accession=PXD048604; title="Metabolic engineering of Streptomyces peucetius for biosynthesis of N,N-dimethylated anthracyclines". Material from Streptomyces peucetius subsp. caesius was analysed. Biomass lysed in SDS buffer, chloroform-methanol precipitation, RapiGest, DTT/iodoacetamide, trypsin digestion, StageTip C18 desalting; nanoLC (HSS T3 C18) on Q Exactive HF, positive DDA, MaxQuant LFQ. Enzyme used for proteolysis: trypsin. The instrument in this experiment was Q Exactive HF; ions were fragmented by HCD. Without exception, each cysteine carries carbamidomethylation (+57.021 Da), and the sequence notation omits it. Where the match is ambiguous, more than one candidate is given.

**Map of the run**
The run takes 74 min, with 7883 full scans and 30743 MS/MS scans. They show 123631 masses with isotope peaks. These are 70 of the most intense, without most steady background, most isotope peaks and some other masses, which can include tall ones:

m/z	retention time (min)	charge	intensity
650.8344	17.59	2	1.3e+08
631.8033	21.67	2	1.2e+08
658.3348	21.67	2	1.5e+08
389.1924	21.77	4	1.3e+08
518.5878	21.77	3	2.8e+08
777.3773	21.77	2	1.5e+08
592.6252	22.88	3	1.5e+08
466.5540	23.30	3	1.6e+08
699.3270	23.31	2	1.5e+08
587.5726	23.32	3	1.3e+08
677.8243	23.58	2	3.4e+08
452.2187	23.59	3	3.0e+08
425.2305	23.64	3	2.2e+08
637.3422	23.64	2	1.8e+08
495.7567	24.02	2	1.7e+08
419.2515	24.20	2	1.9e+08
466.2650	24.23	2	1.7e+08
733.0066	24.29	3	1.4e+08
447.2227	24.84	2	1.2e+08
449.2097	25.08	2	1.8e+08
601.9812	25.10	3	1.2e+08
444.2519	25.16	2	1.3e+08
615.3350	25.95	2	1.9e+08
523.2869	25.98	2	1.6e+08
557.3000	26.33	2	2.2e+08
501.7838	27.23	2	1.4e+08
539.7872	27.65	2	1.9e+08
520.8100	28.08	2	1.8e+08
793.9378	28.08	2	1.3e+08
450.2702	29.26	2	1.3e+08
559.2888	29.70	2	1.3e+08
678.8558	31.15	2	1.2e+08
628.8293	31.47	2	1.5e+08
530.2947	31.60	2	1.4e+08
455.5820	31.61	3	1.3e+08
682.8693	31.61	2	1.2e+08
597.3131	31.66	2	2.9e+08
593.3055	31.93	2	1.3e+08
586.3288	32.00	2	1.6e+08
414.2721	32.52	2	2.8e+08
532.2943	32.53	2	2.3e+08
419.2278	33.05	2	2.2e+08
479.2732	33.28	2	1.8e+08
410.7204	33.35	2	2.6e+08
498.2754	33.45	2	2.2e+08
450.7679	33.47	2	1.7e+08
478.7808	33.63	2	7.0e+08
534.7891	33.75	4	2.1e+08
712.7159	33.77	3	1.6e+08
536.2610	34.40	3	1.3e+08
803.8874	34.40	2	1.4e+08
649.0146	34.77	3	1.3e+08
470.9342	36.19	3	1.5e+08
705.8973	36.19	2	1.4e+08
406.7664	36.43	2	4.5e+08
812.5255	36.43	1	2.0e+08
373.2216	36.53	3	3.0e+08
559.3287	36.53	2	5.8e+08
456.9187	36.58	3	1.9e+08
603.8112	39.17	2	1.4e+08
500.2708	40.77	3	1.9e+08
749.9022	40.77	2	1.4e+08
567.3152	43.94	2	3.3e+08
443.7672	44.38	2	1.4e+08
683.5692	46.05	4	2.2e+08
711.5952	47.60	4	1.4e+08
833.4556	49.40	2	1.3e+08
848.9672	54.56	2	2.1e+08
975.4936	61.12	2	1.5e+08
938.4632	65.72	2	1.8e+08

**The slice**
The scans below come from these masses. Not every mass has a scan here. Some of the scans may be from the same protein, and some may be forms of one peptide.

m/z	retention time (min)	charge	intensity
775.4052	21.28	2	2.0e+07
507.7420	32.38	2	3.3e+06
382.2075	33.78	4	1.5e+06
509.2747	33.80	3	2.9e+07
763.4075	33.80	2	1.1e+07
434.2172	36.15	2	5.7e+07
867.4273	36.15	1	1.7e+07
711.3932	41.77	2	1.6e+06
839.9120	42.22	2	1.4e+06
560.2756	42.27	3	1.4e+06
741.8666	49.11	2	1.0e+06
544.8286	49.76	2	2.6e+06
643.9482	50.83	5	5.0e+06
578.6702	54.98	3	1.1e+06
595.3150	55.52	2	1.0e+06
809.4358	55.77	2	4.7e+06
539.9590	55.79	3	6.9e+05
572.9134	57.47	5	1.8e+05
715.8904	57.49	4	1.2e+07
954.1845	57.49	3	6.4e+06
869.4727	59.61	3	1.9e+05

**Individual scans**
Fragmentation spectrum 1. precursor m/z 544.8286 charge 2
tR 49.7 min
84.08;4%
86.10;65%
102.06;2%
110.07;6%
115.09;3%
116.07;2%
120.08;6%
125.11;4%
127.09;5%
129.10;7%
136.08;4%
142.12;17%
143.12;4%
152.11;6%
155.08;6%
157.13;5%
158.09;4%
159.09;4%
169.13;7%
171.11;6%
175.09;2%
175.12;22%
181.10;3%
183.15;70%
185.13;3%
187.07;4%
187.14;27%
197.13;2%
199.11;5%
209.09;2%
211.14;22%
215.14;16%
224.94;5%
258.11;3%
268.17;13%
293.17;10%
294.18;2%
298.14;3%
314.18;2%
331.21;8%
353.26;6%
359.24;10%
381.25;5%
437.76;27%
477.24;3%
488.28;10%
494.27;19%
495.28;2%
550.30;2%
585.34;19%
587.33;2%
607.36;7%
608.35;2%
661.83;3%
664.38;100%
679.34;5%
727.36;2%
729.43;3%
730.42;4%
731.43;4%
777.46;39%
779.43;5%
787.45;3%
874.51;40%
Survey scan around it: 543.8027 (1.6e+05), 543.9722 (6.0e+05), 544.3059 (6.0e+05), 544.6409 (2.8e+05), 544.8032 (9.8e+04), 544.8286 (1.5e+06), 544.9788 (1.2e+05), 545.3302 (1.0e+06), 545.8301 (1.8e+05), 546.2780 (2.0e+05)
Candidate: LTPLGLYGVR
Match confidence: 0.99
Identified fragments:
imm. L/I 86.10
imm. Y 136.08
internal-LG-28 143.12
y1-17 158.09
internal-LG 171.11
y1 175.12
internal-TP-18 181.10
internal-PL-28 183.15
a2 187.14
b2-18 197.13
internal-TP 199.11
internal-PL 211.14
b2 215.14
internal-PLG 268.17
b3-18 294.18
y3-17 314.18
y3 331.21
internal-PLGL 381.25
y8^2 437.76
y4-17 477.24
y9^2 488.28
y4 494.27
y5 607.36
y6 664.38
y7 777.46
y8 874.51
Probably co-isolated: ALLDHEVPGIPEAIR, charge 3, m/z 543.97; its peaks: b2 185.13, y3 359.24, b5 550.30, y5 585.34, b6 679.34

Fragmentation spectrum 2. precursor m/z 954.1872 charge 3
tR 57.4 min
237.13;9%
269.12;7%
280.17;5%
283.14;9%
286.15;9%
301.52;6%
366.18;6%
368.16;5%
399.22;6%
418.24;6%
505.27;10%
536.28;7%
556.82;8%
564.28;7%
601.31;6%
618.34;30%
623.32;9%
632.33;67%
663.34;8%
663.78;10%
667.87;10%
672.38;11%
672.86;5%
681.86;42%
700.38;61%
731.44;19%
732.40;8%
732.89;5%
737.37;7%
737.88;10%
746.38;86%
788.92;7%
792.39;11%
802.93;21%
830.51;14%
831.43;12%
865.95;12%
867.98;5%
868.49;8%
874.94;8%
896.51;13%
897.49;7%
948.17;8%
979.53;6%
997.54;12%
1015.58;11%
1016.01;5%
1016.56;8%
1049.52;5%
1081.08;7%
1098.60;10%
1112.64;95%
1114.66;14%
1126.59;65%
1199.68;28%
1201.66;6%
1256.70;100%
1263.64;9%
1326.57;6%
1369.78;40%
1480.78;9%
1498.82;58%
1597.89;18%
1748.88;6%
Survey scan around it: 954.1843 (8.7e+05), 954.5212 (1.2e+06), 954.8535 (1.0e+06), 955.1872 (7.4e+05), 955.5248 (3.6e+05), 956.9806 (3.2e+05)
Candidate: ERFPAVPVTEHVEIGSPGQVLLSAATR
Match confidence: 0.98
Identified fragments:
internal-HV 237.13
b2-17 269.12
internal-PGQ 283.14
b2 286.15
internal-EHV 366.18
internal-TEH 368.16
b7^2 399.22
y4 418.24
y5 505.27
y11^2 556.82
internal-PVTEH 564.28
b5 601.31
b11-18^2 623.32
b11^2 632.33
internal-PVTEHV 663.34
a6 672.38
b12-18^2 672.86
b12^2 681.86
b6 700.38
y7 731.44
b13-18^2 737.37
b13-17^2 737.88
b13^2 746.38
b14^2 802.93
y8 830.51
b15^2 831.43
b16-18^2 865.95
y17^2 867.98
b16^2 874.94
b8 896.51
prec-18^3 948.17
b9-18 979.53
b9 997.54
y10 1015.58
b19^2 1016.01
y21^2 1081.08
a10 1098.60
y11 1112.64
b10 1126.59
y12 1199.68
y13 1256.70
b11 1263.64
y14 1369.78
y15 1498.82
y16 1597.89
b16 1748.88

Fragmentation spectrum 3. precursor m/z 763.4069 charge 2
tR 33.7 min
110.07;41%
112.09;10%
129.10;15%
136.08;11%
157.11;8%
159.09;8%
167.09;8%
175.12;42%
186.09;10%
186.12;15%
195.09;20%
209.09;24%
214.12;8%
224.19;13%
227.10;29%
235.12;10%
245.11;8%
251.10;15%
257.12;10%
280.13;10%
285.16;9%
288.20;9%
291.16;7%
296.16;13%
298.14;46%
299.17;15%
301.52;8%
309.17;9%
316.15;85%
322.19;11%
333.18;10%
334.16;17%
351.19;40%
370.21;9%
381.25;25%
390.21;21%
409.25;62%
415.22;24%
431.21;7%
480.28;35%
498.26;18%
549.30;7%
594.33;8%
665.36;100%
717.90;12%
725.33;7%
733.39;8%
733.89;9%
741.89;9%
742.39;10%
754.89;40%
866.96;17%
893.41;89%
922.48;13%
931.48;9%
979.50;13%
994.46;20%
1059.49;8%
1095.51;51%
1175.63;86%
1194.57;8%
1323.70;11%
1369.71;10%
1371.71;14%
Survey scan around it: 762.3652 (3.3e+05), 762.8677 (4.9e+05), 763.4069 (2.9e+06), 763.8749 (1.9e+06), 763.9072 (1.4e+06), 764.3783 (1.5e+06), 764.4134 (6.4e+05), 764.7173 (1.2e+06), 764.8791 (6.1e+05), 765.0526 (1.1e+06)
Candidate: HGRPVGPYLTCLR
Match confidence: 0.99
Identified fragments:
imm. H 110.07
imm. R-17 112.09
imm. Y 136.08
y1-18 157.11
a2 167.09
y1 175.12
b2 195.09
y2 288.20
b3-18 333.18
b3-17 334.16
b3 351.19
prec-17^2 754.89
y7 922.48
y8 979.50
y10 1175.63
y12-17 1371.71

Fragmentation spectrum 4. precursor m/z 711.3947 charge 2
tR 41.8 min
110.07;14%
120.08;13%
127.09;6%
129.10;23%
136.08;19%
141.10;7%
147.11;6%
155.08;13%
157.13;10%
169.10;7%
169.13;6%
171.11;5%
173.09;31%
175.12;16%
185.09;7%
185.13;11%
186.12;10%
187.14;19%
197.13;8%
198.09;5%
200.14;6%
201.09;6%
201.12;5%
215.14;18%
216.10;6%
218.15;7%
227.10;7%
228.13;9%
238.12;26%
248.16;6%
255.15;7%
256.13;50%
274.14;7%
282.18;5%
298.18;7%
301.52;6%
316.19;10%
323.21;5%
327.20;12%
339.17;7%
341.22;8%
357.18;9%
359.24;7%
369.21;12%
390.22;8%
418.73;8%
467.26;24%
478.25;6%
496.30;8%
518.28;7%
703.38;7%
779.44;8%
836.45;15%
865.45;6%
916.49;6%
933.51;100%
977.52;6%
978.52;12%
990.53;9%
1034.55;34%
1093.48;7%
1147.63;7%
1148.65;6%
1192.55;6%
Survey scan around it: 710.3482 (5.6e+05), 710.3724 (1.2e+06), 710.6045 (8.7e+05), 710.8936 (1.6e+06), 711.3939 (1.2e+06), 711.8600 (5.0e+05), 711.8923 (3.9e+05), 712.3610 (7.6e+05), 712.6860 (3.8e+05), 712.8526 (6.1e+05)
Candidate: ATTITPGPWHLAR picked at isotope +1
Match confidence: 0.99
Identified fragments:
imm. H 110.07
b2-18 155.08
internal-LA-28 157.13
b2 173.09
y1 175.12
internal-LA 185.13
internal-TI-28 187.14
internal-TI-18 197.13
internal-TI 215.14
b3-18 256.13
b3 274.14
internal-TTI-18 298.18
internal-TTI 316.19
y3 359.24
b4-18 369.21
y6^2 390.22
y7^2 418.73
y8^2 467.26
y4 496.30
y6 779.44
y7 836.45
y8-17 916.49
y8 933.51
y9 1034.55
y10 1147.63

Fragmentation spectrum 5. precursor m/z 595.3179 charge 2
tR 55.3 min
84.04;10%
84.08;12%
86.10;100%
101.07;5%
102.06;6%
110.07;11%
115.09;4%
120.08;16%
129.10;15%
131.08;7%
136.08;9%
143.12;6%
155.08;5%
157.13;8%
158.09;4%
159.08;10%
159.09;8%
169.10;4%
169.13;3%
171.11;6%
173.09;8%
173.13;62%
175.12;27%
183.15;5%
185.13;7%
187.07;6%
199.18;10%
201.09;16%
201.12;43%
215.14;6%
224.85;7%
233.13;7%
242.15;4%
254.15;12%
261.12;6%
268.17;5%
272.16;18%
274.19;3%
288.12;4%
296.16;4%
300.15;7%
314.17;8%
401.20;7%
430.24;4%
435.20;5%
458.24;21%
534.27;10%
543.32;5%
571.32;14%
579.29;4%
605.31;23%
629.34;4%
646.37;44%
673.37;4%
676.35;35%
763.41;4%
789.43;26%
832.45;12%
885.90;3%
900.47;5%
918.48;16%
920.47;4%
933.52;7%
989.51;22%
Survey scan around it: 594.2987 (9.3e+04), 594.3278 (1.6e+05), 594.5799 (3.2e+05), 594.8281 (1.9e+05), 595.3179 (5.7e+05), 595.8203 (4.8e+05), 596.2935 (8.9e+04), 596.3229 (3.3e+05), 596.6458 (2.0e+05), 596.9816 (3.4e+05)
Candidate: SLAELAAVMER
Match confidence: 0.99
Identified fragments:
imm. E-18 84.04
imm. L/I 86.10
imm. E 102.06
internal-AV-28 143.12
internal-LA-28 157.13
y1-17 158.09
internal-AV 171.11
internal-AE-28 173.09
a2 173.13
y1 175.12
internal-LA 185.13
internal-AE 201.09
b2 201.12
internal-AAV 242.15
b3-18 254.15
b3 272.16
internal-LAE-18 296.16
internal-LAE 314.17
b4 401.20
y3 435.20
y4 534.27
y5 605.31
y6 676.35
y7 789.43
y8-18 900.47
y8 918.48
y9 989.51

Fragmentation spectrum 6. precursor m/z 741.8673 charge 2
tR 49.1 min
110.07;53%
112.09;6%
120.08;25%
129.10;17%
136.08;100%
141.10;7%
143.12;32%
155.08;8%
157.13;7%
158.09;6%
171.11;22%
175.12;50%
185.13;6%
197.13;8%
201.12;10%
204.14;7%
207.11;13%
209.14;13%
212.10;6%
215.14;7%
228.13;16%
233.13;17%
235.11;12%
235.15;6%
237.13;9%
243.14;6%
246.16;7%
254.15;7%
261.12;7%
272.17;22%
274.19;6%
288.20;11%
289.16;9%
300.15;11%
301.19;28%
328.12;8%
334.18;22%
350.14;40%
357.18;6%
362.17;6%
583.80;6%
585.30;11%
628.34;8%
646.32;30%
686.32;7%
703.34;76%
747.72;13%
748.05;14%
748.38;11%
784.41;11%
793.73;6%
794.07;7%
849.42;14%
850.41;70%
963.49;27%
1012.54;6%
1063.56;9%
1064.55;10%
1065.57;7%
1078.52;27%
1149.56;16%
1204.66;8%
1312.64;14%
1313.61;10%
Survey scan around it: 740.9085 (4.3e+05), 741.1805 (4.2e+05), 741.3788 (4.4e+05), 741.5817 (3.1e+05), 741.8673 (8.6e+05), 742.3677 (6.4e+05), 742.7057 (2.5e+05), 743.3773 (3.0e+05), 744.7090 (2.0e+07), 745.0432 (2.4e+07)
Candidate: AVYADLFGPTTGDR
Match confidence: 0.99
Identified fragments:
imm. R-17 112.09
imm. F 120.08
imm. Y 136.08
a2 143.12
internal-GP 155.08
y1-17 158.09
b2 171.11
y1 175.12
internal-YA-28 207.11
internal-YA 235.11
internal-ADL 300.15
b3 334.18
internal-YAD 350.14
internal-GPTT 357.18
y6 646.32
y7-17 686.32
y7 703.34
y8 850.41
y9 963.49
y10 1078.52
y11 1149.56
y12 1312.64

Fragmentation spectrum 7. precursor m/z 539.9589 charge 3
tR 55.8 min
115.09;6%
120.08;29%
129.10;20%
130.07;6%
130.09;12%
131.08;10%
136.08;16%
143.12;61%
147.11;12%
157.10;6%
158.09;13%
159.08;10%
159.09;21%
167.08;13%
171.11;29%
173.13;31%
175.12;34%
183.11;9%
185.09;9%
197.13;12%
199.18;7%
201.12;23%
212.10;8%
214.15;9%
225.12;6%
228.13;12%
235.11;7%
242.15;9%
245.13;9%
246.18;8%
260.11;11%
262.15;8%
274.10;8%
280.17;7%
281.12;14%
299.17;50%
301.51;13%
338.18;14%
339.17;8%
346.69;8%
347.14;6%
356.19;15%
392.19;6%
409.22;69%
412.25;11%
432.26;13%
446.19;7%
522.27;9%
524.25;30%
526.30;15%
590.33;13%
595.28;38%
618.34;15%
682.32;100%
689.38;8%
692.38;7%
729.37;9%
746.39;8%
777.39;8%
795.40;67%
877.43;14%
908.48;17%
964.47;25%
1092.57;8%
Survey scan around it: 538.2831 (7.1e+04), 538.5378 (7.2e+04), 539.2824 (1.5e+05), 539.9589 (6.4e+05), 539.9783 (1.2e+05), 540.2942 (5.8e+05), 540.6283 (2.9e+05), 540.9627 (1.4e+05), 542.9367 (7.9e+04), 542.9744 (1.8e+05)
Candidate: AVQINPSILSADFSR
Match confidence: 0.99
Identified fragments:
imm. F 120.08
internal-SA-28 131.08
a2 143.12
internal-PS-28 157.10
y1-17 158.09
internal-SA 159.08
internal-PS-18 167.08
b2 171.11
y1 175.12
internal-PS 185.09
internal-NP 212.10
internal-QI-28 214.15
internal-VQ 228.13
internal-FS 235.11
internal-QI 242.15
y2-17 245.13
y2 262.15
internal-SAD 274.10
b3 299.17
internal-QIN 356.19
y3-17 392.19
y3 409.22
b4 412.25
y4 524.25
y5 595.28
y6 682.32
y7-18 777.39
y7 795.40
y8 908.48
y10 1092.57
Probably co-isolated: LSMQWWVK, charge 2, m/z 539.28; its peaks: y1 147.11, b2 201.12, y2 246.18, y3 432.26, y4 618.34, y5 746.39, y6 877.43, y7 964.47

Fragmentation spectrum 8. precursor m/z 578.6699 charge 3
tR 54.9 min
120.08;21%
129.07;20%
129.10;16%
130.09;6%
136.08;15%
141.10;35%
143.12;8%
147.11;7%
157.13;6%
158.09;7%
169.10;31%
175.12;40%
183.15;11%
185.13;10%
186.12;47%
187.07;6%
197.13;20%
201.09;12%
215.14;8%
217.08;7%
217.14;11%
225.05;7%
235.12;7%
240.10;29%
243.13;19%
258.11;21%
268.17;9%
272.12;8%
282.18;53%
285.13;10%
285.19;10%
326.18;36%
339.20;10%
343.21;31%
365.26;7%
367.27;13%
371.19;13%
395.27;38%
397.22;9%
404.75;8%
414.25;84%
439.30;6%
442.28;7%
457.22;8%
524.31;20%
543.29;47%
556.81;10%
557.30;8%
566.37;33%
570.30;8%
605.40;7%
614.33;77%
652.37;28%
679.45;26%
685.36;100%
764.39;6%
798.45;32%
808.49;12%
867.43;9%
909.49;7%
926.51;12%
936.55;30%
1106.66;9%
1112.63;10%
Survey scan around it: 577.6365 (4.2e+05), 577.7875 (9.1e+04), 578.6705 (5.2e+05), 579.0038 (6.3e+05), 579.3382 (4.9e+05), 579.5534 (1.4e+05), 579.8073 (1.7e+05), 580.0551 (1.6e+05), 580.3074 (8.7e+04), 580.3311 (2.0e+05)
Candidate: unidentified

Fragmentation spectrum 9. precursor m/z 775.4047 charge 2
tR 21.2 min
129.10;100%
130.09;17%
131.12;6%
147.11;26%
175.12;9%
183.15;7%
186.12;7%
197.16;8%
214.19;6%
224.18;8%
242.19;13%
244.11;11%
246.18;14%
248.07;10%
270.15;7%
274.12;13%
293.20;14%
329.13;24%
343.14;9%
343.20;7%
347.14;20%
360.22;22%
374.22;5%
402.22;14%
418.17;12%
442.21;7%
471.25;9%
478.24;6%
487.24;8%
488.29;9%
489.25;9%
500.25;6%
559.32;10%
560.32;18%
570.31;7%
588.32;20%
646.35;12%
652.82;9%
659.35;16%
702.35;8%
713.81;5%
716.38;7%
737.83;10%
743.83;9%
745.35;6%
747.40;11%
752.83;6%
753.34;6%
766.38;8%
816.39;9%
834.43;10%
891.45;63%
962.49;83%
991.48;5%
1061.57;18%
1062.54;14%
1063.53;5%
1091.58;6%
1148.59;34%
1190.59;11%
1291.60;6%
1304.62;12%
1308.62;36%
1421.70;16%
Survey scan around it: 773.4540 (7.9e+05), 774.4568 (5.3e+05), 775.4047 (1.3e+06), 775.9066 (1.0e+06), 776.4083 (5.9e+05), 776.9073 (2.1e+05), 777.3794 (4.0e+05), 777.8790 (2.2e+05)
Candidate: KLCSVAGSTSAQNVK
Match confidence: 0.99
Identified fragments:
y1-18 129.10
y1-17 130.09
y1 147.11
a2 214.19
b2-18 224.18
b2 242.19
y2 246.18
internal-CS 248.07
internal-LC 274.12
internal-CSV-18 329.13
y3-17 343.20
internal-CSV 347.14
y3 360.22
a3 374.22
b3 402.22
y4-17 471.25
b10-18^2 487.24
y4 488.29
b4 489.25
y5 559.32
a5 560.32
b5-18 570.31
b5 588.32
y6 646.35
b13^2 652.82
b6 659.35
b14^2 702.35
b7 716.38
y7 747.40
y8 834.43
y9 891.45
y10 962.49
b10 991.48
y11 1061.57
b11 1062.54
y12 1148.59
b12 1190.59
y13-17 1291.60
b13 1304.62
y13 1308.62
y14 1421.70

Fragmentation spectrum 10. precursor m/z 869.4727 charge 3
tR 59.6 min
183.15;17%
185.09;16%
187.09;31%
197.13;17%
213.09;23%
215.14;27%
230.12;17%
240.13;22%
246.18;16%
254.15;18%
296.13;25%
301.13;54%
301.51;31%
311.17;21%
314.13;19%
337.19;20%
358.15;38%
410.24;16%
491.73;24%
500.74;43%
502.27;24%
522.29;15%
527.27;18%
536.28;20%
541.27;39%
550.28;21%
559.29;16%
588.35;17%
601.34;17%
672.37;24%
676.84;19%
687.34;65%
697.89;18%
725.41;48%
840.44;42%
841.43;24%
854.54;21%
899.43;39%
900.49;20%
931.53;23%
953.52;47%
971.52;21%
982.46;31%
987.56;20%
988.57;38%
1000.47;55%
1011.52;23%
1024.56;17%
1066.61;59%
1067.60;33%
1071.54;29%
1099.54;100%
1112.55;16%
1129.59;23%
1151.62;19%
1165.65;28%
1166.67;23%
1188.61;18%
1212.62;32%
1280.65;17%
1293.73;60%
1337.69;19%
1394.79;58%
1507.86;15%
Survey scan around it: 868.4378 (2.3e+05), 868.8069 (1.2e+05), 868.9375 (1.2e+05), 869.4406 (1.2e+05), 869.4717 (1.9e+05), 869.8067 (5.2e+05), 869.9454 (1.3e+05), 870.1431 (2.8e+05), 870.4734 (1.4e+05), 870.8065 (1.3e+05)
Candidate: TTRAEGAPDTVITGAVILDHWGVVK
Match confidence: 0.99
Identified fragments:
b2-18 185.09
internal-IT-18 197.13
internal-PD 213.09
internal-IT 215.14
internal-TGA 230.12
y2 246.18
internal-PDT-18 296.13
internal-PDT 314.13
b10-18^2 491.73
b10^2 500.74
b5-18 541.27
b11^2 550.28
b5 559.29
y5 588.35
b14-18^2 676.84
b7 687.34
y13^2 697.89
y6 725.41
y7 840.44
b9 899.43
y8 953.52
b10-18 982.46
b10 1000.47
y20^2 1024.56
y9 1066.61
a11 1071.54
b11 1099.54
b12 1212.62
y12 1293.73
y13 1394.79
y14 1507.86

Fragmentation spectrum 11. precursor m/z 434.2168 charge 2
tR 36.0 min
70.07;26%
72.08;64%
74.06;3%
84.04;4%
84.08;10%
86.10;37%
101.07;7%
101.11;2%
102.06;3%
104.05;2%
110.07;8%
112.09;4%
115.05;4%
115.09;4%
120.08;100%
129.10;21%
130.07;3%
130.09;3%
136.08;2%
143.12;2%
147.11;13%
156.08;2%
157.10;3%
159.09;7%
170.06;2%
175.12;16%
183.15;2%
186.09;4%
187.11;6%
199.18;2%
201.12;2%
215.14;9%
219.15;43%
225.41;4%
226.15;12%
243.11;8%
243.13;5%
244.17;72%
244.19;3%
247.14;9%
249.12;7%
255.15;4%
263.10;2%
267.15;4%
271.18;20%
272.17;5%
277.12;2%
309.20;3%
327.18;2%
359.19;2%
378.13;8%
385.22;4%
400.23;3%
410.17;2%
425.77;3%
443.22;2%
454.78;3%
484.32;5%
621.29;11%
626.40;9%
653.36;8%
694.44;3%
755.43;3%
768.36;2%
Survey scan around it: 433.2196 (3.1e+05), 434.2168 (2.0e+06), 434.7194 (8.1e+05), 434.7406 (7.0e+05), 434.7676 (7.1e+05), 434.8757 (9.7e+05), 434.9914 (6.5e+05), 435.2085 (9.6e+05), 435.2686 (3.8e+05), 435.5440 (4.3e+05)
Candidate: VFFDDPK
Match confidence: 0.99
Identified fragments:
imm. P 70.07
imm. V 72.08
imm. K-17 84.08
imm. K 101.11
imm. F 120.08
y1-18 129.10
y1-17 130.09
y1 147.11
a2 219.15
y2-18 226.15
y2 244.17
b2 247.14
internal-FD 263.10
y3 359.19
internal-FDD 378.13
y5 621.29
y6 768.36

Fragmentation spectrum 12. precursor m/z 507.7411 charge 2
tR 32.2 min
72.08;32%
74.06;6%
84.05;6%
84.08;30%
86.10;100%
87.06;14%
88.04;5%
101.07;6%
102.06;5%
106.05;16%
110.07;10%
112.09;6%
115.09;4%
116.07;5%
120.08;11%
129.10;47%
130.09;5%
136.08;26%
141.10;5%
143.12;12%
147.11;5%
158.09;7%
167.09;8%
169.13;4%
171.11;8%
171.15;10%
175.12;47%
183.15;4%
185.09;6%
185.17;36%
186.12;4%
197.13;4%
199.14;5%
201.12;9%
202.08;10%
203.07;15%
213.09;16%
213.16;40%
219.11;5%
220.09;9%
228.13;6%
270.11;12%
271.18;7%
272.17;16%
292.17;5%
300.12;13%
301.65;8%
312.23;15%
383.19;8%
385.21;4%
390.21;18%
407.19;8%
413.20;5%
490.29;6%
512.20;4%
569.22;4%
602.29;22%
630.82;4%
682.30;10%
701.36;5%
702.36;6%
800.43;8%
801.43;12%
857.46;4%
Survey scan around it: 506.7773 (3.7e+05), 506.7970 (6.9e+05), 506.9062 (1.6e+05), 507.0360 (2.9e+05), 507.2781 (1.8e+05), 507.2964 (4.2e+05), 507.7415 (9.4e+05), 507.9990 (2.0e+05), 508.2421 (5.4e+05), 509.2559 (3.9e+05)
Candidate: LGPDPSDINS
Match confidence: 0.99
Identified fragments:
imm. L/I 86.10
imm. N 87.06
y1-18 88.04
y1 106.05
a2 143.12
b2 171.11
y2-18 202.08
y2-17 203.07
y2 220.09
internal-GPD 270.11
internal-DPS 300.12
b4 383.19
internal-PSDI 413.20
internal-PDPSD 512.20
b7 682.30
Probably co-isolated: LVVVPDGASR, charge 2, m/z 506.80; its peaks: y1 175.12, b2 213.16, b3 312.23, y4 390.21, y6 602.29, y8 800.43

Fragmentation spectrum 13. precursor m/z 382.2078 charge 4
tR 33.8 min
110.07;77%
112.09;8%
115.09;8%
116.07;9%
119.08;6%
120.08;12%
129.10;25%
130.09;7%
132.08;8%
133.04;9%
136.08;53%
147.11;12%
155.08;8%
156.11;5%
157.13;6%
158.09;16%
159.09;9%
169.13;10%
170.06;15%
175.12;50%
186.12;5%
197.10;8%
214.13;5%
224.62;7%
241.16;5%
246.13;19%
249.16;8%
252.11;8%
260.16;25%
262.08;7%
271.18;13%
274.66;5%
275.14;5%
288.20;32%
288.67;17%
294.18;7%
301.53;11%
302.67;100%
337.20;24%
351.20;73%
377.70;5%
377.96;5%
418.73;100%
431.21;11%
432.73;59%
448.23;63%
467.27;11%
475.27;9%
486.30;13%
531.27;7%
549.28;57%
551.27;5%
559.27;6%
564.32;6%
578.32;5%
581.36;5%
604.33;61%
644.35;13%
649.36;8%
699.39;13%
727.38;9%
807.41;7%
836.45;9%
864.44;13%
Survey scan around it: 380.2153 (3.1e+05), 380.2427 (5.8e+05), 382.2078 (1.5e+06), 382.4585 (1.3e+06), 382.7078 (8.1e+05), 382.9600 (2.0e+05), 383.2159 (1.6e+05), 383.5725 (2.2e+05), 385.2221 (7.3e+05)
Candidate: HGRPVGPYLTCLR
Match confidence: 0.99
Identified fragments:
imm. H 110.07
imm. R-17 112.09
imm. C(cam) 133.04
imm. Y 136.08
internal-GP 155.08
y1-17 158.09
y1 175.12
internal-GR 214.13
b4^2 224.62
internal-TC 262.08
y2-17 271.18
y4^2 275.14
y2 288.20
b6^2 302.67
b7^2 351.20
prec-18^4 377.70
prec-18^4+i 377.96
b8^2 432.73
y4-18 531.27
y4 549.28
b6 604.33
y5-18 644.35
y6-18 807.41
a8 836.45
b8 864.44

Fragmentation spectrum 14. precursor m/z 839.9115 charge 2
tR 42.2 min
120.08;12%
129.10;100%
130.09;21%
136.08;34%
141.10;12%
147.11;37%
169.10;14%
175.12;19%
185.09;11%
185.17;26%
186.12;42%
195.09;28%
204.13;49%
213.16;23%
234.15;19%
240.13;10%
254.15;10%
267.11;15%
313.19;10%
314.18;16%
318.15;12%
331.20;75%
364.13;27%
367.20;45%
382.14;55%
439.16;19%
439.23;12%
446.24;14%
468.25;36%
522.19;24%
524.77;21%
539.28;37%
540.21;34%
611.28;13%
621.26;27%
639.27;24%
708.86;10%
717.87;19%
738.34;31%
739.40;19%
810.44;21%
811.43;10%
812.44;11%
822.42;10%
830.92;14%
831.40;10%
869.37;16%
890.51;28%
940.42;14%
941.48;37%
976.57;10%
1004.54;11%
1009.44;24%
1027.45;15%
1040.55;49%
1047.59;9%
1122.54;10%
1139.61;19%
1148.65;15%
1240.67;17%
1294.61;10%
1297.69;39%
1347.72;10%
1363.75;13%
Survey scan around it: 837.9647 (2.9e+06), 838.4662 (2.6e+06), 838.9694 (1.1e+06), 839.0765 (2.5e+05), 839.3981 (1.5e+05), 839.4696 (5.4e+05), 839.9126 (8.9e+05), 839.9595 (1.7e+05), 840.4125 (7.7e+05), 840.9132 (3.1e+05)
Candidate: DEHGTVVMASIATYGK
Match confidence: 0.99
Identified fragments:
y1-18 129.10
y1-17 130.09
imm. Y 136.08
y1 147.11
y2-18 186.12
internal-HG 195.09
y2 204.13
internal-EH 267.11
b3-18 364.13
y3 367.20
b3 382.14
b4 439.16
y4 468.25
b5-18 522.19
y5 539.28
b5 540.21
a6 611.28
b6-18 621.26
b6 639.27
y14-18^2 708.86
y14^2 717.87
b7 738.34
y7 739.40
y8 810.44
prec-17^2 831.40
b8 869.37
b9 940.42
y9 941.48
b10-18 1009.44
b10 1027.45
y10 1040.55
b11-18 1122.54
y11 1139.61
y12 1240.67
b13-18 1294.61
y13 1297.69

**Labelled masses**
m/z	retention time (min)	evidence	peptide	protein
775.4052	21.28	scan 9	KLCSVAGSTSAQNVK	-
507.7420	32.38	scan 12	LGPDPSDINS	-
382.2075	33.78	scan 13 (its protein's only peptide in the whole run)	HGRPVGPYLTCLR	PadR family transcriptional regulator (A0ABY6I3A6) (rests on one peptide)
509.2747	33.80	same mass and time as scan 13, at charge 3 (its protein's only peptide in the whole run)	HGRPVGPYLTCLR	PadR family transcriptional regulator (A0ABY6I3A6) (rests on one peptide)
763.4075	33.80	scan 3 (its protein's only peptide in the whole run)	HGRPVGPYLTCLR	PadR family transcriptional regulator (A0ABY6I3A6) (rests on one peptide)
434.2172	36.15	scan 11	VFFDDPK	-
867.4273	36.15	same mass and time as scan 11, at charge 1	VFFDDPK	-
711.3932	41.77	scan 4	ATTITPGPWHLAR picked at isotope +1	ureC
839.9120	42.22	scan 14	DEHGTVVMASIATYGK	-
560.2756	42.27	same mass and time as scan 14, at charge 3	DEHGTVVMASIATYGK	-
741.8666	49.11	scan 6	AVYADLFGPTTGDR	ureC
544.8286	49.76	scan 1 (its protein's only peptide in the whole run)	LTPLGLYGVR	Uncharacterized protein (A0ABY6I3B2) (rests on one peptide)
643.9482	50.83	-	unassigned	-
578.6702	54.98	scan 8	unassigned	-
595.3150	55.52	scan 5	SLAELAAVMER	-
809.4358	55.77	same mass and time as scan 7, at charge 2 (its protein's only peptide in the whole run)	AVQINPSILSADFSR	rpe (rests on one peptide)
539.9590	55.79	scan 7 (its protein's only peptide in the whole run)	AVQINPSILSADFSR	rpe (rests on one peptide)
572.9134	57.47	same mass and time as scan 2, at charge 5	ERFPAVPVTEHVEIGSPGQVLLSAATR	-
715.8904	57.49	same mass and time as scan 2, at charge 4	ERFPAVPVTEHVEIGSPGQVLLSAATR	-
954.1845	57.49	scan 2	ERFPAVPVTEHVEIGSPGQVLLSAATR	-
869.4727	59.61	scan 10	TTRAEGAPDTVITGAVILDHWGVVK	ureC

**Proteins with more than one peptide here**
- Scans 4, 6 and 10: 3 peptides of Urease subunit alpha (ureC, A0ABY6I3H3). These scans cover residues 7-20, 64-88 and 174-186 of its 573 residues.